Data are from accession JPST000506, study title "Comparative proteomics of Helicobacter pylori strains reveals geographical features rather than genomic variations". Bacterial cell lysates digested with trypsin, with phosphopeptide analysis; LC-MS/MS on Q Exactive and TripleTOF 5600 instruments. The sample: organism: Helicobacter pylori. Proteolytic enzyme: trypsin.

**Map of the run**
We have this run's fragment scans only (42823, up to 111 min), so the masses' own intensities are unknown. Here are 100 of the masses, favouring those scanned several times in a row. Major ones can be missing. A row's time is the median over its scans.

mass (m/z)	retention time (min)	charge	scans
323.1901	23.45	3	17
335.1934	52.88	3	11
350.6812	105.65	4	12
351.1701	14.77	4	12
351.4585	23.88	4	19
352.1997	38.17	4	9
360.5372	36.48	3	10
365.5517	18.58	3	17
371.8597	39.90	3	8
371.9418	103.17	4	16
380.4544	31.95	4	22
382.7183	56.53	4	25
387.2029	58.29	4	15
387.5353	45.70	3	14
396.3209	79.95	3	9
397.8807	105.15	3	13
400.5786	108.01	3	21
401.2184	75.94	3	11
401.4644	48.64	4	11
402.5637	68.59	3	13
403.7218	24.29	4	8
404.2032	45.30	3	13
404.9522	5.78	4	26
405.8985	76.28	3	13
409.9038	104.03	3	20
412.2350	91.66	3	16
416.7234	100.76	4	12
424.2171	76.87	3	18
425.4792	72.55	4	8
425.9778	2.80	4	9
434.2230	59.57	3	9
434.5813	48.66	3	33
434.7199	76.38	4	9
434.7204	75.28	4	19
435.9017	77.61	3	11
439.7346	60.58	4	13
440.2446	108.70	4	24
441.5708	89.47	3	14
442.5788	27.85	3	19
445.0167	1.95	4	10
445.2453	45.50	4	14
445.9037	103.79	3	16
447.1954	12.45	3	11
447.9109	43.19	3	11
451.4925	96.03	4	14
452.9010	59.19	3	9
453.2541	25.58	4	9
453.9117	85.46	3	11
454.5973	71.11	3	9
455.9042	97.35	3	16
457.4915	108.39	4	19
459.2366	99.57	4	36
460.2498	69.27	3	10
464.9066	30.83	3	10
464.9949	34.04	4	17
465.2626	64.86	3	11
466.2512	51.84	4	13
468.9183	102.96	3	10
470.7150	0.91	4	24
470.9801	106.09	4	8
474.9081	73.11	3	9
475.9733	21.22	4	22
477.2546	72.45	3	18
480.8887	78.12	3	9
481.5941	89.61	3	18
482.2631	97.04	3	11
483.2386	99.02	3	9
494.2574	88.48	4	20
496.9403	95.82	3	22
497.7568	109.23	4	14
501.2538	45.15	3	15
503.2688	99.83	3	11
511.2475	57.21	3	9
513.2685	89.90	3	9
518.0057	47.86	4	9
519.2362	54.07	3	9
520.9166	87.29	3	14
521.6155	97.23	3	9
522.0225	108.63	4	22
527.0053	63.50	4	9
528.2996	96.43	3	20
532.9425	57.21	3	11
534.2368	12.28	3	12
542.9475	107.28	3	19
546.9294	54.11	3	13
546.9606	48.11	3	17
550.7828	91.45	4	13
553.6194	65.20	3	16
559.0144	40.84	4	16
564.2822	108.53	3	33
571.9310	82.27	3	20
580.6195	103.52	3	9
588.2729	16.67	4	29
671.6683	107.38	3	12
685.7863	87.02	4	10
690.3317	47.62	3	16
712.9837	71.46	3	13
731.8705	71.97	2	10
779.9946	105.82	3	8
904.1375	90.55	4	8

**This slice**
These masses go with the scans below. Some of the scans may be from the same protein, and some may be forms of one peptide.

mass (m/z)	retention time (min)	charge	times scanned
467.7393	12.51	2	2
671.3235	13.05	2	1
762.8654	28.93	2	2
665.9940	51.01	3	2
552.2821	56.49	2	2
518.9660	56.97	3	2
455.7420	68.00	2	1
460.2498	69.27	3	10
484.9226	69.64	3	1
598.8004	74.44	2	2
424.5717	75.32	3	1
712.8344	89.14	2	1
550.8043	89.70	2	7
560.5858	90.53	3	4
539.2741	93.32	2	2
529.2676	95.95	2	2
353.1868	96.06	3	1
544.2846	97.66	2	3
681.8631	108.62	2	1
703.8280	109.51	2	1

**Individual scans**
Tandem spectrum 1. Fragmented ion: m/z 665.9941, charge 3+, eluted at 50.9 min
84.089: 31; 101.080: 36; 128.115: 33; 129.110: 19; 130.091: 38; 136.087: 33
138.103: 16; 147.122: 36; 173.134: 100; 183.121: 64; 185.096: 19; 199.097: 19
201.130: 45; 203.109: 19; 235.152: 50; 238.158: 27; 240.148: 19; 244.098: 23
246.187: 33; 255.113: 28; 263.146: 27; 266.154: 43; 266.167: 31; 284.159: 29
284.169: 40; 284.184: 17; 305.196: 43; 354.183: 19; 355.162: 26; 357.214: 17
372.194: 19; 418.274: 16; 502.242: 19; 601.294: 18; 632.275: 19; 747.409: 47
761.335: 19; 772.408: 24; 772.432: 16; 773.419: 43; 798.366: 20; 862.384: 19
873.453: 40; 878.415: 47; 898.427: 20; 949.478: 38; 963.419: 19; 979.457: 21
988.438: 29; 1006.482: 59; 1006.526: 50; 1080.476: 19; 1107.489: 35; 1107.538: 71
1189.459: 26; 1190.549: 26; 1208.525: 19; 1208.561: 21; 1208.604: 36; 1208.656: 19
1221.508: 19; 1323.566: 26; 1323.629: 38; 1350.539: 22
Putative peptide: VTTVGSQDTTGAMTRDEVK, probability 0.90
Explained peaks:
84.089: 31 "?"; 101.080: 36 "?"; 128.115: 33 "?"; 129.110: 19 "?"; 130.091: 38 "?"; 136.087: 33 "?"
138.103: 16 "?"; 147.122: 36 "?"; 173.134: 100 "?"; 183.121: 64 "?"; 185.096: 19 "?"; 199.097: 19 "?"
201.130: 45 "?"; 203.109: 19 "?"; 235.152: 50 "?"; 238.158: 27 "?"; 240.148: 19 "?"; 244.098: 23 "?"
246.187: 33 "?"; 255.113: 28 "?"; 263.146: 27 "?"; 266.154: 43 "?"; 266.167: 31 "?"; 284.159: 29 "b3-H2O"
284.169: 40 "?"; 284.184: 17 "?"; 305.196: 43 "?"; 354.183: 19 "?"; 355.162: 26 "?"; 357.214: 17 "y3-H2O"
372.194: 19 "?"; 418.274: 16 "?"; 502.242: 19 "?"; 601.294: 18 "?"; 632.275: 19 "?"; 747.409: 47 "y6"
761.335: 19 "y14-NH3^2"; 772.408: 24 "?"; 772.432: 16 "?"; 773.419: 43 "?"; 798.366: 20 "y15^2"; 862.384: 19 "?"
873.453: 40 "?"; 878.415: 47 "?"; 898.427: 20 "y17^2"; 949.478: 38 "y8"; 963.419: 19 "?"; 979.457: 21 "?"
988.438: 29 "?"; 1006.482: 59 "y9"; 1006.526: 50 "?"; 1080.476: 19 "?"; 1107.489: 35 "?"; 1107.538: 71 "y10"
1189.459: 26 "?"; 1190.549: 26 "?"; 1208.525: 19 "?"; 1208.561: 21 "?"; 1208.604: 36 "y11"; 1208.656: 19 "?"
1221.508: 19 "?"; 1323.566: 26 "?"; 1323.629: 38 "y12"; 1350.539: 22 "?"

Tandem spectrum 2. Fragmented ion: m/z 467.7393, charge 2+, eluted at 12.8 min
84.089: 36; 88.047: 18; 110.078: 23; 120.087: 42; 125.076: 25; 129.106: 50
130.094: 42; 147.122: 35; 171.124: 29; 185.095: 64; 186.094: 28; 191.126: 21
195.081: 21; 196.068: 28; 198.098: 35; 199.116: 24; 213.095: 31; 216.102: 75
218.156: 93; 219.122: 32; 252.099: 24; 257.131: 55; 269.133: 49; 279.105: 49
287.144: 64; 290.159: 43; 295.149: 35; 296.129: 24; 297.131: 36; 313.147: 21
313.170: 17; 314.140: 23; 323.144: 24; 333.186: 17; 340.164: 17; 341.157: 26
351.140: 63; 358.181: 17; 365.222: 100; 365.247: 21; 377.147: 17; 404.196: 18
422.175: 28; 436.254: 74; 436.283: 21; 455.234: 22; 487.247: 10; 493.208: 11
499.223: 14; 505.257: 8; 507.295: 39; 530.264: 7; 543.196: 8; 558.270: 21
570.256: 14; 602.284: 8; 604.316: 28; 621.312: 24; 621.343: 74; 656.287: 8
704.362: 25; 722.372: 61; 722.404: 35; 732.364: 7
Putative peptide: DPTNAAFAK, probability 0.99
Explained peaks:
84.089: 36 "?"; 88.047: 18 "?"; 110.078: 23 "?"; 120.087: 42 "?"; 125.076: 25 "?"; 129.106: 50 "?"
130.094: 42 "?"; 147.122: 35 "?"; 171.124: 29 "?"; 185.095: 64 "a2"; 186.094: 28 "?"; 191.126: 21 "?"
195.081: 21 "b2-H2O"; 196.068: 28 "?"; 198.098: 35 "?"; 199.116: 24 "?"; 213.095: 31 "?"; 216.102: 75 "?"
218.156: 93 "?"; 219.122: 32 "?"; 252.099: 24 "?"; 257.131: 55 "?"; 269.133: 49 "?"; 279.105: 49 "?"
287.144: 64 "?"; 290.159: 43 "?"; 295.149: 35 "?"; 296.129: 24 "b3-H2O"; 297.131: 36 "?"; 313.147: 21 "?"
313.170: 17 "?"; 314.140: 23 "b3"; 323.144: 24 "?"; 333.186: 17 "?"; 340.164: 17 "?"; 341.157: 26 "?"
351.140: 63 "?"; 358.181: 17 "?"; 365.222: 100 "y3"; 365.247: 21 "?"; 377.147: 17 "?"; 404.196: 18 "internal-NAAF"
422.175: 28 "?"; 436.254: 74 "y4"; 436.283: 21 "?"; 455.234: 22 "?"; 487.247: 10 "?"; 493.208: 11 "?"
499.223: 14 "b5"; 505.257: 8 "?"; 507.295: 39 "y5"; 530.264: 7 "?"; 543.196: 8 "?"; 558.270: 21 "?"
570.256: 14 "b6"; 602.284: 8 "?"; 604.316: 28 "y6-NH3"; 621.312: 24 "?"; 621.343: 74 "y6"; 656.287: 8 "?"
704.362: 25 "y7-H2O"; 722.372: 61 "y7"; 722.404: 35 "?"; 732.364: 7 "?"

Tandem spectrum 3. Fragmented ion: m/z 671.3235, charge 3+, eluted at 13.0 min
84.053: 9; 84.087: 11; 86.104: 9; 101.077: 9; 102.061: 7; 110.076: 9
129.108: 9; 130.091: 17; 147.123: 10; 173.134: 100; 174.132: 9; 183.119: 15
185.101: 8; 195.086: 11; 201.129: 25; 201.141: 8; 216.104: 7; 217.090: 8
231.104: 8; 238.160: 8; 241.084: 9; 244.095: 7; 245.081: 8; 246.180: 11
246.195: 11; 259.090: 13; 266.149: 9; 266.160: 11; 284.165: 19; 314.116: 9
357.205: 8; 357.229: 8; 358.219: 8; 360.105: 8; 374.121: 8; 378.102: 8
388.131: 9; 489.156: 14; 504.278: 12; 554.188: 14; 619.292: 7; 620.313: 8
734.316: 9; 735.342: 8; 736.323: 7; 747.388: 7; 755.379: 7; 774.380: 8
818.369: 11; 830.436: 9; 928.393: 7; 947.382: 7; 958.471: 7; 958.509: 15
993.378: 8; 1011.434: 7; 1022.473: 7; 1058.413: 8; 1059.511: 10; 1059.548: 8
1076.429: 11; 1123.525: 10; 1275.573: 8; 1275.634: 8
Putative peptide: VTTVGSQDTTGAM[+15.9949]TRDEVK, probability 0.60; or another sequence or form, probability 0.40
Explained peaks:
84.053: 9 "?"; 84.087: 11 "?"; 86.104: 9 "?"; 101.077: 9 "?"; 102.061: 7 "?"; 110.076: 9 "?"
129.108: 9 "?"; 130.091: 17 "?"; 147.123: 10 "?"; 173.134: 100 "?"; 174.132: 9 "?"; 183.119: 15 "?"
185.101: 8 "?"; 195.086: 11 "?"; 201.129: 25 "?"; 201.141: 8 "?"; 216.104: 7 "?"; 217.090: 8 "?"
231.104: 8 "?"; 238.160: 8 "?"; 241.084: 9 "?"; 244.095: 7 "?"; 245.081: 8 "?"; 246.180: 11 "y2"
246.195: 11 "?"; 259.090: 13 "?"; 266.149: 9 "?"; 266.160: 11 "?"; 284.165: 19 "b3-H2O"; 314.116: 9 "?"
357.205: 8 "?"; 357.229: 8 "?"; 358.219: 8 "?"; 360.105: 8 "?"; 374.121: 8 "?"; 378.102: 8 "?"
388.131: 9 "?"; 489.156: 14 "?"; 504.278: 12 "?"; 554.188: 14 "?"; 619.292: 7 "?"; 620.313: 8 "?"
734.316: 9 "?"; 735.342: 8 "?"; 736.323: 7 "?"; 747.388: 7 "y6"; 755.379: 7 "?"; 774.380: 8 "?"
818.369: 11 "?"; 830.436: 9 "y7-CH4SO"; 928.393: 7 "?"; 947.382: 7 "?"; 958.471: 7 "?"; 958.509: 15 "?"
993.378: 8 "?"; 1011.434: 7 "?"; 1022.473: 7 "y9"; 1058.413: 8 "?"; 1059.511: 10 "?"; 1059.548: 8 "y10-CH4SO"
1076.429: 11 "?"; 1123.525: 10 "y10"; 1275.573: 8 "?"; 1275.634: 8 "?"

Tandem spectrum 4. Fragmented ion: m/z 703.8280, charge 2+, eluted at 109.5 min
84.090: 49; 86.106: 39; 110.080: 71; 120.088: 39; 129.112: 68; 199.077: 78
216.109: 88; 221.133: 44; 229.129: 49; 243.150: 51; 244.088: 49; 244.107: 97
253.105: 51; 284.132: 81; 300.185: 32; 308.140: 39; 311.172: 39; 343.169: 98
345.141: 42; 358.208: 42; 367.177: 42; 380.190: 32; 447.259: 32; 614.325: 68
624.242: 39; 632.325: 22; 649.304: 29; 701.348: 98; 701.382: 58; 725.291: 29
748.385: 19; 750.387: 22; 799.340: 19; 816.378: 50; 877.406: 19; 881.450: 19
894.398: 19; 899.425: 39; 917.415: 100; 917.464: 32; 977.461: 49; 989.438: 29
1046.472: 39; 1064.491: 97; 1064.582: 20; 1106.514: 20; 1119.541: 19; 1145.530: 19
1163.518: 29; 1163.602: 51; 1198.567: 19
Putative peptide: NEVFTDSAN[-17.0265]GITR, probability 0.70; or another sequence or form, probability 0.30
Explained peaks:
84.090: 49 "?"; 86.106: 39 "?"; 110.080: 71 "?"; 120.088: 39 "?"; 129.112: 68 "immonium R"; 199.077: 78 "?"
216.109: 88 "?"; 221.133: 44 "?"; 229.129: 49 "?"; 243.150: 51 "?"; 244.088: 49 "b2"; 244.107: 97 "?"
253.105: 51 "?"; 284.132: 81 "?"; 300.185: 32 "?"; 308.140: 39 "?"; 311.172: 39 "?"; 343.169: 98 "?"
345.141: 42 "?"; 358.208: 42 "?"; 367.177: 42 "?"; 380.190: 32 "?"; 447.259: 32 "?"; 614.325: 68 "y6"
624.242: 39 "?"; 632.325: 22 "?"; 649.304: 29 "?"; 701.348: 98 "y7"; 701.382: 58 "?"; 725.291: 29 "?"
748.385: 19 "?"; 750.387: 22 "?"; 799.340: 19 "y8-NH3"; 816.378: 50 "y8"; 877.406: 19 "?"; 881.450: 19 "?"
894.398: 19 "?"; 899.425: 39 "y9-H2O"; 917.415: 100 "y9"; 917.464: 32 "?"; 977.461: 49 "?"; 989.438: 29 "?"
1046.472: 39 "y10-H2O"; 1064.491: 97 "y10"; 1064.582: 20 "?"; 1106.514: 20 "?"; 1119.541: 19 "?"; 1145.530: 19 "y11-H2O"
1163.518: 29 "?"; 1163.602: 51 "?"; 1198.567: 19 "?"

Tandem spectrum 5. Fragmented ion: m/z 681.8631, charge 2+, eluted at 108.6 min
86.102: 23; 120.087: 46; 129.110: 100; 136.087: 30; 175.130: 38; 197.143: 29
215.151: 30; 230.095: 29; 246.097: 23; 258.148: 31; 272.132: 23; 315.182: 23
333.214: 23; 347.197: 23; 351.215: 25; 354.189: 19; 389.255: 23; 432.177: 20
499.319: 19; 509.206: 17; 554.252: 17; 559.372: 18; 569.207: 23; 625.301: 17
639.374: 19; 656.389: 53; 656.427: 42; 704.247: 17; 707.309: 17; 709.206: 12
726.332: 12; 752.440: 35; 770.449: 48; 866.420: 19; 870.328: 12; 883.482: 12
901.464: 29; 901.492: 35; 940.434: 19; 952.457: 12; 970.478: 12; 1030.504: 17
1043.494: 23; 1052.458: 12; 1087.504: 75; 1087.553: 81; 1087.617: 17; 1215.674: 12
Putative peptide: FKGEMNPGITLR, probability 0.99
Explained peaks:
86.102: 23 "?"; 120.087: 46 "?"; 129.110: 100 "?"; 136.087: 30 "?"; 175.130: 38 "?"; 197.143: 29 "?"
215.151: 30 "?"; 230.095: 29 "?"; 246.097: 23 "?"; 258.148: 31 "?"; 272.132: 23 "?"; 315.182: 23 "b3-H2O"
333.214: 23 "?"; 347.197: 23 "?"; 351.215: 25 "?"; 354.189: 19 "?"; 389.255: 23 "y3"; 432.177: 20 "?"
499.319: 19 "?"; 509.206: 17 "?"; 554.252: 17 "?"; 559.372: 18 "?"; 569.207: 23 "?"; 625.301: 17 "?"
639.374: 19 "y6-NH3"; 656.389: 53 "?"; 656.427: 42 "?"; 704.247: 17 "?"; 707.309: 17 "b6"; 709.206: 12 "?"
726.332: 12 "?"; 752.440: 35 "y7-H2O"; 770.449: 48 "y7"; 866.420: 19 "?"; 870.328: 12 "?"; 883.482: 12 "y8-H2O"
901.464: 29 "?"; 901.492: 35 "y8"; 940.434: 19 "?"; 952.457: 12 "?"; 970.478: 12 "?"; 1030.504: 17 "?"
1043.494: 23 "?"; 1052.458: 12 "?"; 1087.504: 75 "?"; 1087.553: 81 "y10"; 1087.617: 17 "?"; 1215.674: 12 "y11"

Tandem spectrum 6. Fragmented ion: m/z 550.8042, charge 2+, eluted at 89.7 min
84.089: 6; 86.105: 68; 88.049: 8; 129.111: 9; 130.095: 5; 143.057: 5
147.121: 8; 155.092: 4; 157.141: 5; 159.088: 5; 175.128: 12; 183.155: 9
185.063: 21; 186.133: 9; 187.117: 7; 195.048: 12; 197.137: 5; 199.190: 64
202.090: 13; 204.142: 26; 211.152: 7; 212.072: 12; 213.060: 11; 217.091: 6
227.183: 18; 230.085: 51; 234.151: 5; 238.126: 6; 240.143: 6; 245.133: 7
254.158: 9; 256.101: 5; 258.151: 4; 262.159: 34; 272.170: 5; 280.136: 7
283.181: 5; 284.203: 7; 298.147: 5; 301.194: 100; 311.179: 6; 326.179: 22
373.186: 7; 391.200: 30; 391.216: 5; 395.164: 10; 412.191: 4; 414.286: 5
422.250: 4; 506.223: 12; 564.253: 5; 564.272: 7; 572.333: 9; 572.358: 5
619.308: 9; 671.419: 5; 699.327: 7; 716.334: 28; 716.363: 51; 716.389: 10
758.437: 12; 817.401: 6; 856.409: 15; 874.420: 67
Putative peptide: LIGTPLDESR, probability 0.99
Explained peaks:
84.089: 6 "?"; 86.105: 68 "?"; 88.049: 8 "?"; 129.111: 9 "?"; 130.095: 5 "?"; 143.057: 5 "?"
147.121: 8 "?"; 155.092: 4 "?"; 157.141: 5 "?"; 159.088: 5 "?"; 175.128: 12 "?"; 183.155: 9 "?"
185.063: 21 "?"; 186.133: 9 "?"; 187.117: 7 "?"; 195.048: 12 "?"; 197.137: 5 "?"; 199.190: 64 "?"
202.090: 13 "?"; 204.142: 26 "?"; 211.152: 7 "?"; 212.072: 12 "?"; 213.060: 11 "?"; 217.091: 6 "?"
227.183: 18 "?"; 230.085: 51 "?"; 234.151: 5 "?"; 238.126: 6 "?"; 240.143: 6 "?"; 245.133: 7 "?"
254.158: 9 "?"; 256.101: 5 "?"; 258.151: 4 "?"; 262.159: 34 "?"; 272.170: 5 "?"; 280.136: 7 "?"
283.181: 5 "?"; 284.203: 7 "b3"; 298.147: 5 "?"; 301.194: 100 "?"; 311.179: 6 "?"; 326.179: 22 "?"
373.186: 7 "y3-H2O"; 391.200: 30 "y3"; 391.216: 5 "?"; 395.164: 10 "?"; 412.191: 4 "?"; 414.286: 5 "?"
422.250: 4 "?"; 506.223: 12 "y4"; 564.253: 5 "?"; 564.272: 7 "?"; 572.333: 9 "?"; 572.358: 5 "?"
619.308: 9 "y5"; 671.419: 5 "?"; 699.327: 7 "y6-NH3"; 716.334: 28 "?"; 716.363: 51 "y6"; 716.389: 10 "?"
758.437: 12 "?"; 817.401: 6 "y7"; 856.409: 15 "y8-H2O"; 874.420: 67 "y8"

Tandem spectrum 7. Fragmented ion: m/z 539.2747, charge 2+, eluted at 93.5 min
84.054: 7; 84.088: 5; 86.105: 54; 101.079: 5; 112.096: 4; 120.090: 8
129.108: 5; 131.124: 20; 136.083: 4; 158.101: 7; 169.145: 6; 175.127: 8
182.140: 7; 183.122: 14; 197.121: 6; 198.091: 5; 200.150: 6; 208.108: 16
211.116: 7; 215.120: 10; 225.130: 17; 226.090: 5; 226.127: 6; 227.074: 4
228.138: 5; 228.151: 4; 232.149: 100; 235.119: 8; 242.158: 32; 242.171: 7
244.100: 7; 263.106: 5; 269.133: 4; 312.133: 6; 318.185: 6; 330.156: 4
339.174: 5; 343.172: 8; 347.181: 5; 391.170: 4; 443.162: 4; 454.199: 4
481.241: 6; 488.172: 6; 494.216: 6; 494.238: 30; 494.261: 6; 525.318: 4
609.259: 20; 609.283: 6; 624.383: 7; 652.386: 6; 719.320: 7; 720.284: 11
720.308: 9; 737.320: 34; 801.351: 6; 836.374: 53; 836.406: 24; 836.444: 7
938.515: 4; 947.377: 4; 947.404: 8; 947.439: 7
Putative peptide: LQVQDFDGR, probability 0.98
Explained peaks:
84.054: 7 "?"; 84.088: 5 "?"; 86.105: 54 "?"; 101.079: 5 "?"; 112.096: 4 "?"; 120.090: 8 "?"
129.108: 5 "?"; 131.124: 20 "?"; 136.083: 4 "?"; 158.101: 7 "?"; 169.145: 6 "?"; 175.127: 8 "?"
182.140: 7 "?"; 183.122: 14 "?"; 197.121: 6 "?"; 198.091: 5 "?"; 200.150: 6 "?"; 208.108: 16 "?"
211.116: 7 "?"; 215.120: 10 "?"; 225.130: 17 "?"; 226.090: 5 "?"; 226.127: 6 "?"; 227.074: 4 "?"
228.138: 5 "?"; 228.151: 4 "?"; 232.149: 100 "?"; 235.119: 8 "?"; 242.158: 32 "?"; 242.171: 7 "?"
244.100: 7 "?"; 263.106: 5 "?"; 269.133: 4 "?"; 312.133: 6 "?"; 318.185: 6 "?"; 330.156: 4 "?"
339.174: 5 "?"; 343.172: 8 "?"; 347.181: 5 "?"; 391.170: 4 "?"; 443.162: 4 "?"; 454.199: 4 "?"
481.241: 6 "?"; 488.172: 6 "?"; 494.216: 6 "?"; 494.238: 30 "y4"; 494.261: 6 "?"; 525.318: 4 "?"
609.259: 20 "y5"; 609.283: 6 "?"; 624.383: 7 "?"; 652.386: 6 "?"; 719.320: 7 "y6-H2O"; 720.284: 11 "y6-NH3"
720.308: 9 "?"; 737.320: 34 "y6"; 801.351: 6 "?"; 836.374: 53 "y7"; 836.406: 24 "?"; 836.444: 7 "?"
938.515: 4 "?"; 947.377: 4 "?"; 947.404: 8 "?"; 947.439: 7 "y8-NH3"

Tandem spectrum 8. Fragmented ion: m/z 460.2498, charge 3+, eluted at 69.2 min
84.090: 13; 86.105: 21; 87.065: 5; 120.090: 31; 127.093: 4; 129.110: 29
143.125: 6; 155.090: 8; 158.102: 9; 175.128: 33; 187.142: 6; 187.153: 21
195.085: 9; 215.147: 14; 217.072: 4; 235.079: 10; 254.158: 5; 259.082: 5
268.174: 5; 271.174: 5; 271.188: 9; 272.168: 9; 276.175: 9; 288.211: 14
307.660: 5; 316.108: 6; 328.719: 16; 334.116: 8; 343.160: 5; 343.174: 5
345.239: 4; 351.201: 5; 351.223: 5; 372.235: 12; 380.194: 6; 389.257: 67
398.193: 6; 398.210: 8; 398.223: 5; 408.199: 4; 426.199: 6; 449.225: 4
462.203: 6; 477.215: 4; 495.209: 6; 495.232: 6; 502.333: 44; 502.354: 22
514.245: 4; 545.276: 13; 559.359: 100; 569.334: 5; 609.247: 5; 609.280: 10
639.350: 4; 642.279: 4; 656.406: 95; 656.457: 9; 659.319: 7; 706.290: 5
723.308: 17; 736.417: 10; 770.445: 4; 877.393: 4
Relative to scan 5, this peptide measures about 16.02 Da heavier. Shared peaks include scan 5's y3 and y7. Shifted by that mass: scan 5's b6 to 723.308.
Putative peptide: FKGEM[+15.9949]NPGITLR, probability 0.99
Explained peaks:
84.090: 13 "?"; 86.105: 21 "?"; 87.065: 5 "?"; 120.090: 31 "?"; 127.093: 4 "?"; 129.110: 29 "?"
143.125: 6 "?"; 155.090: 8 "?"; 158.102: 9 "?"; 175.128: 33 "?"; 187.142: 6 "?"; 187.153: 21 "?"
195.085: 9 "?"; 215.147: 14 "?"; 217.072: 4 "?"; 235.079: 10 "?"; 254.158: 5 "?"; 259.082: 5 "?"
268.174: 5 "?"; 271.174: 5 "y2-NH3"; 271.188: 9 "?"; 272.168: 9 "?"; 276.175: 9 "b2"; 288.211: 14 "?"
307.660: 5 "?"; 316.108: 6 "?"; 328.719: 16 "?"; 334.116: 8 "?"; 343.160: 5 "?"; 343.174: 5 "?"
345.239: 4 "?"; 351.201: 5 "?"; 351.223: 5 "?"; 372.235: 12 "?"; 380.194: 6 "?"; 389.257: 67 "y3"
398.193: 6 "?"; 398.210: 8 "?"; 398.223: 5 "?"; 408.199: 4 "?"; 426.199: 6 "?"; 449.225: 4 "?"
462.203: 6 "internal-KGEM[+15.9949]"; 477.215: 4 "?"; 495.209: 6 "?"; 495.232: 6 "?"; 502.333: 44 "y4"; 502.354: 22 "?"
514.245: 4 "?"; 545.276: 13 "b5-CH4SO"; 559.359: 100 "y5"; 569.334: 5 "?"; 609.247: 5 "?"; 609.280: 10 "b5"
639.350: 4 "?"; 642.279: 4 "?"; 656.406: 95 "y6"; 656.457: 9 "?"; 659.319: 7 "b6-CH4SO"; 706.290: 5 "b6-NH3"
723.308: 17 "b6"; 736.417: 10 "?"; 770.445: 4 "y7"; 877.393: 4 "b8"

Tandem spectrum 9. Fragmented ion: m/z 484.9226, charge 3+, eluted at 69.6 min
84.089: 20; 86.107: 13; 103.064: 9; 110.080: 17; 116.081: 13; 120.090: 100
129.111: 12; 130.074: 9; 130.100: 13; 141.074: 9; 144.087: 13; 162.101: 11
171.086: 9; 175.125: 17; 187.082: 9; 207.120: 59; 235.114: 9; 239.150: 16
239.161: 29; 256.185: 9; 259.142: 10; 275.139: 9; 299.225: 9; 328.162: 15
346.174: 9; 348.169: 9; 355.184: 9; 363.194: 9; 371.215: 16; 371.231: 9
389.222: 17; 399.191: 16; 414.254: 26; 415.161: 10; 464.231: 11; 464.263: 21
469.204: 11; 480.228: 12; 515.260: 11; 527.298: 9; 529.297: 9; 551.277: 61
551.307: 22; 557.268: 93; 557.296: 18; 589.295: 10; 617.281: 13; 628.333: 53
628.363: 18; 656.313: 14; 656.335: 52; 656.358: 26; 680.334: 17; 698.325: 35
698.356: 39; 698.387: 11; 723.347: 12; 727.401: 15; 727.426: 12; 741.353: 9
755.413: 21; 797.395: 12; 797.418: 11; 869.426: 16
Putative peptide: VRDN[+0.9840]AVVFSTSTR, probability 0.95
Explained peaks:
84.089: 20 "?"; 86.107: 13 "?"; 103.064: 9 "?"; 110.080: 17 "?"; 116.081: 13 "?"; 120.090: 100 "?"
129.111: 12 "?"; 130.074: 9 "y2-NH3^2"; 130.100: 13 "?"; 141.074: 9 "?"; 144.087: 13 "?"; 162.101: 11 "?"
171.086: 9 "?"; 175.125: 17 "?"; 187.082: 9 "?"; 207.120: 59 "?"; 235.114: 9 "?"; 239.150: 16 "b2-NH3"
239.161: 29 "?"; 256.185: 9 "?"; 259.142: 10 "y2-NH3"; 275.139: 9 "?"; 299.225: 9 "?"; 328.162: 15 "?"
346.174: 9 "y3-NH3"; 348.169: 9 "?"; 355.184: 9 "?"; 363.194: 9 "y3"; 371.215: 16 "?"; 371.231: 9 "?"
389.222: 17 "?"; 399.191: 16 "?"; 414.254: 26 "?"; 415.161: 10 "?"; 464.231: 11 "?"; 464.263: 21 "?"
469.204: 11 "b4-NH3"; 480.228: 12 "?"; 515.260: 11 "?"; 527.298: 9 "?"; 529.297: 9 "?"; 551.277: 61 "y5"
551.307: 22 "?"; 557.268: 93 "b5"; 557.296: 18 "?"; 589.295: 10 "b11^2"; 617.281: 13 "?"; 628.333: 53 "?"
628.363: 18 "?"; 656.313: 14 "?"; 656.335: 52 "b6"; 656.358: 26 "?"; 680.334: 17 "y6-H2O"; 698.325: 35 "?"
698.356: 39 "y6"; 698.387: 11 "?"; 723.347: 12 "?"; 727.401: 15 "?"; 727.426: 12 "?"; 741.353: 9 "?"
755.413: 21 "b7"; 797.395: 12 "?"; 797.418: 11 "y7"; 869.426: 16 "?"

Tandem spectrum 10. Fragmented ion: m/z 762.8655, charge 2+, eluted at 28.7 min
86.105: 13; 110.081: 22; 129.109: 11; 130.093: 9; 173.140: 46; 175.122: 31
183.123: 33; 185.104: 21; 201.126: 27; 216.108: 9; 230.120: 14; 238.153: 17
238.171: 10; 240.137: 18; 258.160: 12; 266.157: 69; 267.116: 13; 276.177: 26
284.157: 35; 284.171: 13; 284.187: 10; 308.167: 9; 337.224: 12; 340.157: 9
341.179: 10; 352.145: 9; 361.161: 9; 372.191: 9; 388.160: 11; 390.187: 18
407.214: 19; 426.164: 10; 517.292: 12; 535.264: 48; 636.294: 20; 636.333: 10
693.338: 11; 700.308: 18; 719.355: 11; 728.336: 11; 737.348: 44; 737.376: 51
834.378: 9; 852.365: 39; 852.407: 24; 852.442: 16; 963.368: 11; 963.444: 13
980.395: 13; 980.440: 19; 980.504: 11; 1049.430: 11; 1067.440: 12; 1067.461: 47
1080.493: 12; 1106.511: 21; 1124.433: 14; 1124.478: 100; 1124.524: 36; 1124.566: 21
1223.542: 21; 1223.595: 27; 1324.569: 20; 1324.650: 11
Putative peptide: VTTVGSQDTTGAMTR, probability 0.99
Explained peaks:
86.105: 13 "?"; 110.081: 22 "?"; 129.109: 11 "?"; 130.093: 9 "?"; 173.140: 46 "?"; 175.122: 31 "y1"
183.123: 33 "?"; 185.104: 21 "?"; 201.126: 27 "b2"; 216.108: 9 "?"; 230.120: 14 "?"; 238.153: 17 "?"
238.171: 10 "?"; 240.137: 18 "?"; 258.160: 12 "y2-H2O"; 266.157: 69 "?"; 267.116: 13 "?"; 276.177: 26 "?"
284.157: 35 "b3-H2O"; 284.171: 13 "?"; 284.187: 10 "?"; 308.167: 9 "?"; 337.224: 12 "?"; 340.157: 9 "?"
341.179: 10 "?"; 352.145: 9 "?"; 361.161: 9 "?"; 372.191: 9 "?"; 388.160: 11 "?"; 390.187: 18 "y3-NH3"
407.214: 19 "y3"; 426.164: 10 "?"; 517.292: 12 "?"; 535.264: 48 "y5"; 636.294: 20 "?"; 636.333: 10 "?"
693.338: 11 "?"; 700.308: 18 "?"; 719.355: 11 "y7-H2O"; 728.336: 11 "?"; 737.348: 44 "y7"; 737.376: 51 "?"
834.378: 9 "y8-H2O"; 852.365: 39 "?"; 852.407: 24 "?"; 852.442: 16 "?"; 963.368: 11 "?"; 963.444: 13 "?"
980.395: 13 "?"; 980.440: 19 "y9"; 980.504: 11 "?"; 1049.430: 11 "?"; 1067.440: 12 "?"; 1067.461: 47 "y10"
1080.493: 12 "?"; 1106.511: 21 "y11-H2O"; 1124.433: 14 "?"; 1124.478: 100 "y11"; 1124.524: 36 "?"; 1124.566: 21 "?"
1223.542: 21 "?"; 1223.595: 27 "?"; 1324.569: 20 "?"; 1324.650: 11 "?"

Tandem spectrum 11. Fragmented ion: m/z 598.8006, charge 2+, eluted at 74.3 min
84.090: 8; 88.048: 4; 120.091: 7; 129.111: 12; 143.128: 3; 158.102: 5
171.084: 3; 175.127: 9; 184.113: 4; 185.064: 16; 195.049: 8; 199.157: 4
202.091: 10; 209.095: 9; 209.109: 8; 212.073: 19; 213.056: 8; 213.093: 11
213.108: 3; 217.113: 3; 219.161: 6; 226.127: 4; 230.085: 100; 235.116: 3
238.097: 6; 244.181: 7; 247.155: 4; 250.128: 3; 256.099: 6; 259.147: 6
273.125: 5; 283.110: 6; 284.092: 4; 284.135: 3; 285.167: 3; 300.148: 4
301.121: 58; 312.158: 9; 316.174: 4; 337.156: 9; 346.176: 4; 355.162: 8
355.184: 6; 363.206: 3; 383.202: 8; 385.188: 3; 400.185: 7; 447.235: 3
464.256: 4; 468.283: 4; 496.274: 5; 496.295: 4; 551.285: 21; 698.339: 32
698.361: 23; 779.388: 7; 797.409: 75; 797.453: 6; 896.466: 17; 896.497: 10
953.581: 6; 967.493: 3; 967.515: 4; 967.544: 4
Against scan 9, the neutral mass is about 256.16 Da lighter. Recurring here: that scan's y5, y6 and y7. Shifted by that mass: scan 9's b6 to 400.185 (b4 here).
Putative peptide: DNAVVFSTSTR, probability 0.99
Explained peaks:
84.090: 8 "?"; 88.048: 4 "?"; 120.091: 7 "?"; 129.111: 12 "?"; 143.128: 3 "?"; 158.102: 5 "?"
171.084: 3 "?"; 175.127: 9 "?"; 184.113: 4 "?"; 185.064: 16 "?"; 195.049: 8 "?"; 199.157: 4 "?"
202.091: 10 "?"; 209.095: 9 "?"; 209.109: 8 "?"; 212.073: 19 "?"; 213.056: 8 "b2-NH3"; 213.093: 11 "?"
213.108: 3 "?"; 217.113: 3 "?"; 219.161: 6 "?"; 226.127: 4 "?"; 230.085: 100 "?"; 235.116: 3 "?"
238.097: 6 "?"; 244.181: 7 "?"; 247.155: 4 "?"; 250.128: 3 "?"; 256.099: 6 "?"; 259.147: 6 "y2-NH3"
273.125: 5 "a3"; 283.110: 6 "b3-H2O"; 284.092: 4 "b3-NH3"; 284.135: 3 "?"; 285.167: 3 "?"; 300.148: 4 "?"
301.121: 58 "b3"; 312.158: 9 "?"; 316.174: 4 "?"; 337.156: 9 "?"; 346.176: 4 "y3-NH3"; 355.162: 8 "?"
355.184: 6 "?"; 363.206: 3 "y3"; 383.202: 8 "?"; 385.188: 3 "?"; 400.185: 7 "b4"; 447.235: 3 "?"
464.256: 4 "y4"; 468.283: 4 "?"; 496.274: 5 "?"; 496.295: 4 "?"; 551.285: 21 "y5"; 698.339: 32 "y6"
698.361: 23 "?"; 779.388: 7 "?"; 797.409: 75 "y7"; 797.453: 6 "?"; 896.466: 17 "?"; 896.497: 10 "y8"
953.581: 6 "?"; 967.493: 3 "?"; 967.515: 4 "y9"; 967.544: 4 "?"

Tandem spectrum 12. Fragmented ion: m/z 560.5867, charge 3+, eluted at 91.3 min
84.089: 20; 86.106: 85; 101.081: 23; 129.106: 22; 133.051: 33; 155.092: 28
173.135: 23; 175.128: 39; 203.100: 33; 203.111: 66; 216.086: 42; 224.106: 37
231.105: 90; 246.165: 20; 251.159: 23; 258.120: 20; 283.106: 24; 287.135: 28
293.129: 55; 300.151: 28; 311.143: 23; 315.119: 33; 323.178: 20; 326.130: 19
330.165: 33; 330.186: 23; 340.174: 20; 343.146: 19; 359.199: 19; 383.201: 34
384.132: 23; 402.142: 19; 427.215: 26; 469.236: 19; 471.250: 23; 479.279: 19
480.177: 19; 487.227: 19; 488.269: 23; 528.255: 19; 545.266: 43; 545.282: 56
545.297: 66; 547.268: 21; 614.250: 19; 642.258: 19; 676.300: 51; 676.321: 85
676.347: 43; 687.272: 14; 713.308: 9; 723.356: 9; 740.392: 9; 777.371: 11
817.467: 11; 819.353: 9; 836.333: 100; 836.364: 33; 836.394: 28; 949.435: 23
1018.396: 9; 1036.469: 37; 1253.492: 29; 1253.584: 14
Putative peptide: TEVPGC[+57.0215]SLC[+57.0215]MGNQAR, probability 0.99
Explained peaks:
84.089: 20 "?"; 86.106: 85 "?"; 101.081: 23 "?"; 129.106: 22 "?"; 133.051: 33 "?"; 155.092: 28 "?"
173.135: 23 "?"; 175.128: 39 "?"; 203.100: 33 "a2"; 203.111: 66 "?"; 216.086: 42 "?"; 224.106: 37 "?"
231.105: 90 "?"; 246.165: 20 "?"; 251.159: 23 "?"; 258.120: 20 "?"; 283.106: 24 "?"; 287.135: 28 "?"
293.129: 55 "?"; 300.151: 28 "?"; 311.143: 23 "?"; 315.119: 33 "?"; 323.178: 20 "?"; 326.130: 19 "?"
330.165: 33 "b3"; 330.186: 23 "?"; 340.174: 20 "?"; 343.146: 19 "?"; 359.199: 19 "?"; 383.201: 34 "?"
384.132: 23 "?"; 402.142: 19 "?"; 427.215: 26 "b4"; 469.236: 19 "?"; 471.250: 23 "?"; 479.279: 19 "?"
480.177: 19 "?"; 487.227: 19 "?"; 488.269: 23 "?"; 528.255: 19 "y5-NH3"; 545.266: 43 "?"; 545.282: 56 "y5"
545.297: 66 "?"; 547.268: 21 "?"; 614.250: 19 "?"; 642.258: 19 "?"; 676.300: 51 "?"; 676.321: 85 "y6"
676.347: 43 "?"; 687.272: 14 "?"; 713.308: 9 "?"; 723.356: 9 "?"; 740.392: 9 "?"; 777.371: 11 "?"
817.467: 11 "?"; 819.353: 9 "?"; 836.333: 100 "?"; 836.364: 33 "y7"; 836.394: 28 "?"; 949.435: 23 "y8"
1018.396: 9 "?"; 1036.469: 37 "y9"; 1253.492: 29 "?"; 1253.584: 14 "?"

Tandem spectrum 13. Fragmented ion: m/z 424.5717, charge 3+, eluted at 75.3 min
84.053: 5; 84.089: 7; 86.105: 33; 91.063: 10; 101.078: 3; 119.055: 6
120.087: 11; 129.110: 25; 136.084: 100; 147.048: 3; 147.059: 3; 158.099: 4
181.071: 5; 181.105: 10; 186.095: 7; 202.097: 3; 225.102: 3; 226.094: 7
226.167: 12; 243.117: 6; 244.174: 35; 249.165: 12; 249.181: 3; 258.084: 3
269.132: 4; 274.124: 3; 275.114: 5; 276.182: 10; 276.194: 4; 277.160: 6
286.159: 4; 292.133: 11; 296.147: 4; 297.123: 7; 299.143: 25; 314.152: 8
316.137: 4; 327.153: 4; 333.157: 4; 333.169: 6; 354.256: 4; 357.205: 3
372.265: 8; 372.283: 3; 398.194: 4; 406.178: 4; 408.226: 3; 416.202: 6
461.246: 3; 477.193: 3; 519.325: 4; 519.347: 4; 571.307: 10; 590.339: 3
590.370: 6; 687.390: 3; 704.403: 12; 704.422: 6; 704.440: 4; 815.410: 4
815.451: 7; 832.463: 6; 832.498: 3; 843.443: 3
Putative peptide: IYYQNAFKPK, probability 0.90
Explained peaks:
84.053: 5 "?"; 84.089: 7 "?"; 86.105: 33 "?"; 91.063: 10 "?"; 101.078: 3 "?"; 119.055: 6 "?"
120.087: 11 "?"; 129.110: 25 "?"; 136.084: 100 "?"; 147.048: 3 "?"; 147.059: 3 "?"; 158.099: 4 "?"
181.071: 5 "?"; 181.105: 10 "?"; 186.095: 7 "?"; 202.097: 3 "?"; 225.102: 3 "?"; 226.094: 7 "?"
226.167: 12 "?"; 243.117: 6 "?"; 244.174: 35 "?"; 249.165: 12 "a2"; 249.181: 3 "?"; 258.084: 3 "?"
269.132: 4 "?"; 274.124: 3 "?"; 275.114: 5 "?"; 276.182: 10 "?"; 276.194: 4 "?"; 277.160: 6 "b2"
286.159: 4 "?"; 292.133: 11 "?"; 296.147: 4 "?"; 297.123: 7 "?"; 299.143: 25 "?"; 314.152: 8 "?"
316.137: 4 "?"; 327.153: 4 "?"; 333.157: 4 "?"; 333.169: 6 "?"; 354.256: 4 "?"; 357.205: 3 "?"
372.265: 8 "y3"; 372.283: 3 "?"; 398.194: 4 "?"; 406.178: 4 "?"; 408.226: 3 "y7-NH3^2"; 416.202: 6 "?"
461.246: 3 "?"; 477.193: 3 "?"; 519.325: 4 "y4"; 519.347: 4 "?"; 571.307: 10 "?"; 590.339: 3 "?"
590.370: 6 "y5"; 687.390: 3 "y6-NH3"; 704.403: 12 "y6"; 704.422: 6 "?"; 704.440: 4 "?"; 815.410: 4 "?"
815.451: 7 "y7-NH3"; 832.463: 6 "y7"; 832.498: 3 "?"; 843.443: 3 "?"

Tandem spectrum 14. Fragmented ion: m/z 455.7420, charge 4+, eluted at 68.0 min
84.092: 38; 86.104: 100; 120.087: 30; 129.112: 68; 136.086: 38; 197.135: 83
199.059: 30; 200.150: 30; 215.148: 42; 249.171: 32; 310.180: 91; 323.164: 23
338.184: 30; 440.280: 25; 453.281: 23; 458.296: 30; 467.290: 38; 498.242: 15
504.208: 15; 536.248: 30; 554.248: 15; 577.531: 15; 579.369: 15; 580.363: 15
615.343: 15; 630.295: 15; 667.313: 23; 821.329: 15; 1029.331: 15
Putative peptide: not identified

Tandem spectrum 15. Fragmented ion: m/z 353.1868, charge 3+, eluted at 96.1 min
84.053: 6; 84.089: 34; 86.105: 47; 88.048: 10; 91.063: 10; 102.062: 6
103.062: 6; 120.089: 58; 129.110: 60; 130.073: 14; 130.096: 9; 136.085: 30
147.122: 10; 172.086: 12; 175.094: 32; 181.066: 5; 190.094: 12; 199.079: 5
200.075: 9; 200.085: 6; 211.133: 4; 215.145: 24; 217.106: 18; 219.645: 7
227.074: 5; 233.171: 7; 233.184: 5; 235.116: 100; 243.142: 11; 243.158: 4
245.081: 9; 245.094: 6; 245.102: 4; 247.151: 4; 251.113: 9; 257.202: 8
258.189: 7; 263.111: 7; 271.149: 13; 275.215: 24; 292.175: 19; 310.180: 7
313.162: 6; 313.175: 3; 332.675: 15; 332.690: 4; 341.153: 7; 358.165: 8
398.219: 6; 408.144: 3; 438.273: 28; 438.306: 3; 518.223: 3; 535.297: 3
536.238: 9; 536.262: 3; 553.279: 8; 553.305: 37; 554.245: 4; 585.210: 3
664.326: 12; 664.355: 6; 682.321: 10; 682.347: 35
Putative peptide: DFLEDYKK, probability 0.95
Explained peaks:
84.053: 6 "?"; 84.089: 34 "?"; 86.105: 47 "?"; 88.048: 10 "?"; 91.063: 10 "?"; 102.062: 6 "?"
103.062: 6 "?"; 120.089: 58 "?"; 129.110: 60 "?"; 130.073: 14 "?"; 130.096: 9 "?"; 136.085: 30 "?"
147.122: 10 "?"; 172.086: 12 "?"; 175.094: 32 "?"; 181.066: 5 "?"; 190.094: 12 "?"; 199.079: 5 "?"
200.075: 9 "?"; 200.085: 6 "?"; 211.133: 4 "?"; 215.145: 24 "?"; 217.106: 18 "?"; 219.645: 7 "?"
227.074: 5 "?"; 233.171: 7 "?"; 233.184: 5 "?"; 235.116: 100 "?"; 243.142: 11 "?"; 243.158: 4 "?"
245.081: 9 "?"; 245.094: 6 "b2-H2O"; 245.102: 4 "?"; 247.151: 4 "?"; 251.113: 9 "?"; 257.202: 8 "?"
258.189: 7 "?"; 263.111: 7 "?"; 271.149: 13 "?"; 275.215: 24 "?"; 292.175: 19 "?"; 310.180: 7 "?"
313.162: 6 "?"; 313.175: 3 "?"; 332.675: 15 "y5-H2O^2"; 332.690: 4 "?"; 341.153: 7 "?"; 358.165: 8 "?"
398.219: 6 "y6^2"; 408.144: 3 "?"; 438.273: 28 "y3"; 438.306: 3 "?"; 518.223: 3 "?"; 535.297: 3 "y4-H2O"
536.238: 9 "?"; 536.262: 3 "y4-NH3"; 553.279: 8 "?"; 553.305: 37 "y4"; 554.245: 4 "?"; 585.210: 3 "?"
664.326: 12 "y5-H2O"; 664.355: 6 "?"; 682.321: 10 "?"; 682.347: 35 "y5"

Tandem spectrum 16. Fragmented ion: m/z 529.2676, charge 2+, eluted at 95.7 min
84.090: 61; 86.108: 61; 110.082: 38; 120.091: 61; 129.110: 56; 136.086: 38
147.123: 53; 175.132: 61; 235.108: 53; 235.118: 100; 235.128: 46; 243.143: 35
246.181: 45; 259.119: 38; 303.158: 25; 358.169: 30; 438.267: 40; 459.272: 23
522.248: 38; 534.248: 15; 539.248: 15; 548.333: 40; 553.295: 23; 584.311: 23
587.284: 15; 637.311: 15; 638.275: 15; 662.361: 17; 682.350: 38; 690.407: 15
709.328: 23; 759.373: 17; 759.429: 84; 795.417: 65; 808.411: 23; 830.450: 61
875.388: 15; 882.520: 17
Same neutral mass as scan 15, in a different charge state and at about the same time. Recurring here: scan 15's y3, y4 and y5.
Putative peptide: DFLEDYKK, probability 0.95
Explained peaks:
84.090: 61 "?"; 86.108: 61 "?"; 110.082: 38 "?"; 120.091: 61 "?"; 129.110: 56 "?"; 136.086: 38 "?"
147.123: 53 "?"; 175.132: 61 "?"; 235.108: 53 "a2"; 235.118: 100 "?"; 235.128: 46 "?"; 243.143: 35 "?"
246.181: 45 "?"; 259.119: 38 "?"; 303.158: 25 "?"; 358.169: 30 "b3-H2O"; 438.267: 40 "y3"; 459.272: 23 "?"
522.248: 38 "?"; 534.248: 15 "?"; 539.248: 15 "?"; 548.333: 40 "?"; 553.295: 23 "y4"; 584.311: 23 "?"
587.284: 15 "?"; 637.311: 15 "?"; 638.275: 15 "?"; 662.361: 17 "?"; 682.350: 38 "y5"; 690.407: 15 "?"
709.328: 23 "?"; 759.373: 17 "?"; 759.429: 84 "?"; 795.417: 65 "y6"; 808.411: 23 "?"; 830.450: 61 "?"
875.388: 15 "?"; 882.520: 17 "?"

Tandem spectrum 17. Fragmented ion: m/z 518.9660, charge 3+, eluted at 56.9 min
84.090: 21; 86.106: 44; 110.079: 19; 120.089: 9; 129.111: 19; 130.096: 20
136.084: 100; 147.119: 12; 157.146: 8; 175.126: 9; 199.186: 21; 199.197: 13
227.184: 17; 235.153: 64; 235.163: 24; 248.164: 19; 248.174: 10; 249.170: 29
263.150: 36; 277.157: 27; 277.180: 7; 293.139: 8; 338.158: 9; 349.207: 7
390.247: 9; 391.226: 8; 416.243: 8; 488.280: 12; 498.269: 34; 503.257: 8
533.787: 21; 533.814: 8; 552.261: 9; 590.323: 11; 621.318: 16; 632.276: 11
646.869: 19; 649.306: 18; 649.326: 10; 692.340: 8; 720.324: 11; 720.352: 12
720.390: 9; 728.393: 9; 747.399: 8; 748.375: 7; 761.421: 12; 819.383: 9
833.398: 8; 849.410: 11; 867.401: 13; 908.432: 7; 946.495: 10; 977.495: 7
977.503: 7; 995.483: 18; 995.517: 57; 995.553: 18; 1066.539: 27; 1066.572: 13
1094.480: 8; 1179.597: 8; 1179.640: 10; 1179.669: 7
Putative peptide: IYNAKNYALKTQK, probability 0.40; or another sequence or form, probability 0.60
Explained peaks:
84.090: 21 "?"; 86.106: 44 "?"; 110.079: 19 "?"; 120.089: 9 "?"; 129.111: 19 "?"; 130.096: 20 "?"
136.084: 100 "?"; 147.119: 12 "?"; 157.146: 8 "?"; 175.126: 9 "?"; 199.186: 21 "?"; 199.197: 13 "?"
227.184: 17 "?"; 235.153: 64 "?"; 235.163: 24 "?"; 248.164: 19 "?"; 248.174: 10 "?"; 249.170: 29 "?"
263.150: 36 "?"; 277.157: 27 "b2"; 277.180: 7 "?"; 293.139: 8 "?"; 338.158: 9 "?"; 349.207: 7 "?"
390.247: 9 "?"; 391.226: 8 "?"; 416.243: 8 "?"; 488.280: 12 "?"; 498.269: 34 "?"; 503.257: 8 "?"
533.787: 21 "?"; 533.814: 8 "?"; 552.261: 9 "?"; 590.323: 11 "b5"; 621.318: 16 "?"; 632.276: 11 "?"
646.869: 19 "?"; 649.306: 18 "?"; 649.326: 10 "?"; 692.340: 8 "?"; 720.324: 11 "?"; 720.352: 12 "?"
720.390: 9 "?"; 728.393: 9 "?"; 747.399: 8 "?"; 748.375: 7 "?"; 761.421: 12 "?"; 819.383: 9 "?"
833.398: 8 "?"; 849.410: 11 "b7-H2O"; 867.401: 13 "?"; 908.432: 7 "?"; 946.495: 10 "?"; 977.495: 7 "?"
977.503: 7 "?"; 995.483: 18 "?"; 995.517: 57 "?"; 995.553: 18 "?"; 1066.539: 27 "?"; 1066.572: 13 "?"
1094.480: 8 "?"; 1179.597: 8 "?"; 1179.640: 10 "b10"; 1179.669: 7 "?"

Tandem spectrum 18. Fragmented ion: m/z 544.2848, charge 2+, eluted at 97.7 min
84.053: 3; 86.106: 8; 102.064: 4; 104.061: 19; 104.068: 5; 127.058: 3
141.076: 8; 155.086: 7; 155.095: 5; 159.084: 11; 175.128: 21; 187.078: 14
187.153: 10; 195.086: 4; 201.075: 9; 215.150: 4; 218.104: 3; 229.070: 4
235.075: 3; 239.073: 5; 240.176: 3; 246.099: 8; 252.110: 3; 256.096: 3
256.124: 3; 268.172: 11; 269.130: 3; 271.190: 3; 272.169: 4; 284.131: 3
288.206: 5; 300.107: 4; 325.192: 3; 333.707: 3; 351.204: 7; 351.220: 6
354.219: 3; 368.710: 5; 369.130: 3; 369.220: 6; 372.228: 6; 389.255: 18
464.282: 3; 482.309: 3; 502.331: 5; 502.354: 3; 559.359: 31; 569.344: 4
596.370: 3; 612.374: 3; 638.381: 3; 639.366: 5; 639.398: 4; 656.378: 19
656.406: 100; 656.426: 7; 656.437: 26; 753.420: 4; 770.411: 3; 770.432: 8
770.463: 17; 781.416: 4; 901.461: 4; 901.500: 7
Against scan 5, the neutral mass is about 275.16 Da lighter. Recurring here: that scan's y3, y7 and y8.
Putative peptide: GEMNPGITLR, probability 0.99
Explained peaks:
84.053: 3 "?"; 86.106: 8 "?"; 102.064: 4 "?"; 104.061: 19 "?"; 104.068: 5 "?"; 127.058: 3 "?"
141.076: 8 "?"; 155.086: 7 "?"; 155.095: 5 "?"; 159.084: 11 "?"; 175.128: 21 "?"; 187.078: 14 "?"
187.153: 10 "?"; 195.086: 4 "?"; 201.075: 9 "?"; 215.150: 4 "?"; 218.104: 3 "?"; 229.070: 4 "?"
235.075: 3 "?"; 239.073: 5 "?"; 240.176: 3 "?"; 246.099: 8 "?"; 252.110: 3 "?"; 256.096: 3 "?"
256.124: 3 "?"; 268.172: 11 "?"; 269.130: 3 "?"; 271.190: 3 "?"; 272.169: 4 "?"; 284.131: 3 "?"
288.206: 5 "y2"; 300.107: 4 "b3-H2O"; 325.192: 3 "?"; 333.707: 3 "?"; 351.204: 7 "?"; 351.220: 6 "?"
354.219: 3 "?"; 368.710: 5 "?"; 369.130: 3 "?"; 369.220: 6 "?"; 372.228: 6 "y3-NH3"; 389.255: 18 "y3"
464.282: 3 "?"; 482.309: 3 "?"; 502.331: 5 "y4"; 502.354: 3 "?"; 559.359: 31 "y5"; 569.344: 4 "?"
596.370: 3 "?"; 612.374: 3 "?"; 638.381: 3 "?"; 639.366: 5 "?"; 639.398: 4 "y6-NH3"; 656.378: 19 "?"
656.406: 100 "y6"; 656.426: 7 "?"; 656.437: 26 "?"; 753.420: 4 "y7-NH3"; 770.411: 3 "?"; 770.432: 8 "?"
770.463: 17 "y7"; 781.416: 4 "?"; 901.461: 4 "?"; 901.500: 7 "y8"

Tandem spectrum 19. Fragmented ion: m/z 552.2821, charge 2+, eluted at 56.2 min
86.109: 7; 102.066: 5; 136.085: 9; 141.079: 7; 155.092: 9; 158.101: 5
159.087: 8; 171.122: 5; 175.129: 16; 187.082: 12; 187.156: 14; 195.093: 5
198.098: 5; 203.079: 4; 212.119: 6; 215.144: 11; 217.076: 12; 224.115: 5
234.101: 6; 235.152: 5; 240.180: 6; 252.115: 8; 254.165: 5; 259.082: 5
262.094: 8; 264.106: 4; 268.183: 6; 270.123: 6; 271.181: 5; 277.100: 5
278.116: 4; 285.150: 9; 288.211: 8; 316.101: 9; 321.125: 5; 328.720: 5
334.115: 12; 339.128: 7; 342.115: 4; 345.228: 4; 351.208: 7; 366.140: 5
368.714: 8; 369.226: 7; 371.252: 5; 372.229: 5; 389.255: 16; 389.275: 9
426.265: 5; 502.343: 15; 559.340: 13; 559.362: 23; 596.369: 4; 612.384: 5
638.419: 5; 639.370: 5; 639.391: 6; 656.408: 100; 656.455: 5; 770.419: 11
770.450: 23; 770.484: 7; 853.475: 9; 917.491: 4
Compared with scan 18, this peptide measures about 15.99 Da heavier. Recurring here: scan 18's y2, y3, y4, y5, y6 and y7. Moved by the same mass: that scan's y8 to 917.491.
Putative peptide: GEM[+15.9949]NPGITLR, probability 0.99
Explained peaks:
86.109: 7 "?"; 102.066: 5 "?"; 136.085: 9 "?"; 141.079: 7 "?"; 155.092: 9 "?"; 158.101: 5 "?"
159.087: 8 "?"; 171.122: 5 "?"; 175.129: 16 "?"; 187.082: 12 "?"; 187.156: 14 "?"; 195.093: 5 "?"
198.098: 5 "?"; 203.079: 4 "?"; 212.119: 6 "?"; 215.144: 11 "?"; 217.076: 12 "?"; 224.115: 5 "?"
234.101: 6 "?"; 235.152: 5 "?"; 240.180: 6 "?"; 252.115: 8 "?"; 254.165: 5 "?"; 259.082: 5 "?"
262.094: 8 "?"; 264.106: 4 "?"; 268.183: 6 "?"; 270.123: 6 "?"; 271.181: 5 "y2-NH3"; 277.100: 5 "?"
278.116: 4 "?"; 285.150: 9 "?"; 288.211: 8 "y2"; 316.101: 9 "b3-H2O"; 321.125: 5 "?"; 328.720: 5 "?"
334.115: 12 "b3"; 339.128: 7 "?"; 342.115: 4 "?"; 345.228: 4 "?"; 351.208: 7 "?"; 366.140: 5 "?"
368.714: 8 "?"; 369.226: 7 "?"; 371.252: 5 "?"; 372.229: 5 "y3-NH3"; 389.255: 16 "y3"; 389.275: 9 "?"
426.265: 5 "?"; 502.343: 15 "y4"; 559.340: 13 "?"; 559.362: 23 "y5"; 596.369: 4 "?"; 612.384: 5 "?"
638.419: 5 "?"; 639.370: 5 "?"; 639.391: 6 "y6-NH3"; 656.408: 100 "y6"; 656.455: 5 "?"; 770.419: 11 "?"
770.450: 23 "y7"; 770.484: 7 "?"; 853.475: 9 "?"; 917.491: 4 "y8"

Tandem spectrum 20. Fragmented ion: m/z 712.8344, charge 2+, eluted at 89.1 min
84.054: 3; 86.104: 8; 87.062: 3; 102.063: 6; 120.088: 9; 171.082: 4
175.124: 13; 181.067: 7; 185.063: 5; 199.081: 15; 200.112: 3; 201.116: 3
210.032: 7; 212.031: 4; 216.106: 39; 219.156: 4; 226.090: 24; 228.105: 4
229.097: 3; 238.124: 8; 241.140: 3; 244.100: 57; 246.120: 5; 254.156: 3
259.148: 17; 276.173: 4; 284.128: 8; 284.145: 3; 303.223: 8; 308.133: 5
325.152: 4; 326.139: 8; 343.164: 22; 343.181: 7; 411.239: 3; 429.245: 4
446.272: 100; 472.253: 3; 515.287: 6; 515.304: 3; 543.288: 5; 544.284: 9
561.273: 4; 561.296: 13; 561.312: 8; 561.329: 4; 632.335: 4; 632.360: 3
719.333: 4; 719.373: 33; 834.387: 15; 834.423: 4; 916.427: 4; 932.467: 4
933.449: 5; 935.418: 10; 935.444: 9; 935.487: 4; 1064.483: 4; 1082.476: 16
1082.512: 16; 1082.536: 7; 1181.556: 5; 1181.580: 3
Putative peptide: NEVFTDSAN[+0.9840]GITR, probability 0.99
Explained peaks:
84.054: 3 "?"; 86.104: 8 "?"; 87.062: 3 "?"; 102.063: 6 "?"; 120.088: 9 "?"; 171.082: 4 "?"
175.124: 13 "?"; 181.067: 7 "?"; 185.063: 5 "?"; 199.081: 15 "?"; 200.112: 3 "?"; 201.116: 3 "?"
210.032: 7 "?"; 212.031: 4 "?"; 216.106: 39 "?"; 219.156: 4 "?"; 226.090: 24 "?"; 228.105: 4 "?"
229.097: 3 "?"; 238.124: 8 "?"; 241.140: 3 "?"; 244.100: 57 "?"; 246.120: 5 "?"; 254.156: 3 "?"
259.148: 17 "?"; 276.173: 4 "?"; 284.128: 8 "?"; 284.145: 3 "?"; 303.223: 8 "?"; 308.133: 5 "?"
325.152: 4 "b3-H2O"; 326.139: 8 "b3-NH3"; 343.164: 22 "b3"; 343.181: 7 "?"; 411.239: 3 "?"; 429.245: 4 "y4-NH3"
446.272: 100 "y4"; 472.253: 3 "?"; 515.287: 6 "?"; 515.304: 3 "?"; 543.288: 5 "y5-H2O"; 544.284: 9 "?"
561.273: 4 "?"; 561.296: 13 "y5"; 561.312: 8 "?"; 561.329: 4 "?"; 632.335: 4 "y6"; 632.360: 3 "?"
719.333: 4 "?"; 719.373: 33 "y7"; 834.387: 15 "y8"; 834.423: 4 "?"; 916.427: 4 "?"; 932.467: 4 "?"
933.449: 5 "?"; 935.418: 10 "?"; 935.444: 9 "y9"; 935.487: 4 "?"; 1064.483: 4 "?"; 1082.476: 16 "?"
1082.512: 16 "y10"; 1082.536: 7 "?"; 1181.556: 5 "?"; 1181.580: 3 "y11"

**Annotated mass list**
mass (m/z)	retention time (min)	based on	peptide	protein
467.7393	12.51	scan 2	DPTNAAFAK	acnB
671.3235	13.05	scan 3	VTTVGSQDTTGAM[+15.9949]TRDEVK (uncertain)	acnB, if the peptide is right
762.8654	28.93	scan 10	VTTVGSQDTTGAMTR	acnB
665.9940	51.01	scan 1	VTTVGSQDTTGAMTRDEVK	acnB
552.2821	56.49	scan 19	GEM[+15.9949]NPGITLR	acnB
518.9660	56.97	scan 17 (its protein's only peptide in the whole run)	IYNAKNYALKTQK (only a guess)	Copper-transporting ATPase (A0ABD4B6E9), if the peptide is right (rests on one peptide)
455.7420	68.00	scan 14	unassigned	-
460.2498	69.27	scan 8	FKGEM[+15.9949]NPGITLR	acnB
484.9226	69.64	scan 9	VRDN[+0.9840]AVVFSTSTR	acnB
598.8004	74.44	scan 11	DNAVVFSTSTR	acnB
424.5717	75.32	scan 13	IYYQNAFKPK	LPP20 family lipoprotein (A0A438QEL2)
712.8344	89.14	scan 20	NEVFTDSAN[+0.9840]GITR	LPP20 family lipoprotein (A0A438QEL2)
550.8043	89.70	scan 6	LIGTPLDESR	Cytochrome C biogenesis protein (A0A7K1P1I0)
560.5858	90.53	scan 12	TEVPGC[+57.0215]SLC[+57.0215]MGNQAR	acnB
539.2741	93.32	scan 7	LQVQDFDGR	Cytochrome C biogenesis protein (A0A7K1P1I0)
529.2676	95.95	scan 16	DFLEDYKK	acnB
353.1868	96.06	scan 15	DFLEDYKK	acnB
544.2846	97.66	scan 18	GEMNPGITLR	acnB
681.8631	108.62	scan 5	FKGEMNPGITLR	acnB
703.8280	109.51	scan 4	NEVFTDSAN[-17.0265]GITR (uncertain)	LPP20 family lipoprotein (A0A438QEL2), if the peptide is right

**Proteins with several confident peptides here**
- Scans 1, 2, 5, 8, 9, 10, 11, 12, 15, 16, 18 and 19: 9 peptides of Aconitate hydratase B (acnB, Q9ZL64). These scans cover residues 3-10, 40-48, 399-417, 527-538 and 761-788 of its 852 residues. Scan 3 may belong here too.
- Scans 6 and 7: 2 peptides of Cytochrome C biogenesis protein (F7218_06870, A0A7K1P1I0). These scans cover residues 415-423 and 479-488 of its 936 residues.
- Scans 13 and 20: 2 peptides of LPP20 family lipoprotein (ECC12_00550, A0A438QEL2). These scans cover residues 188-197 and 235-247 of its 303 residues. Scan 4 may belong here too.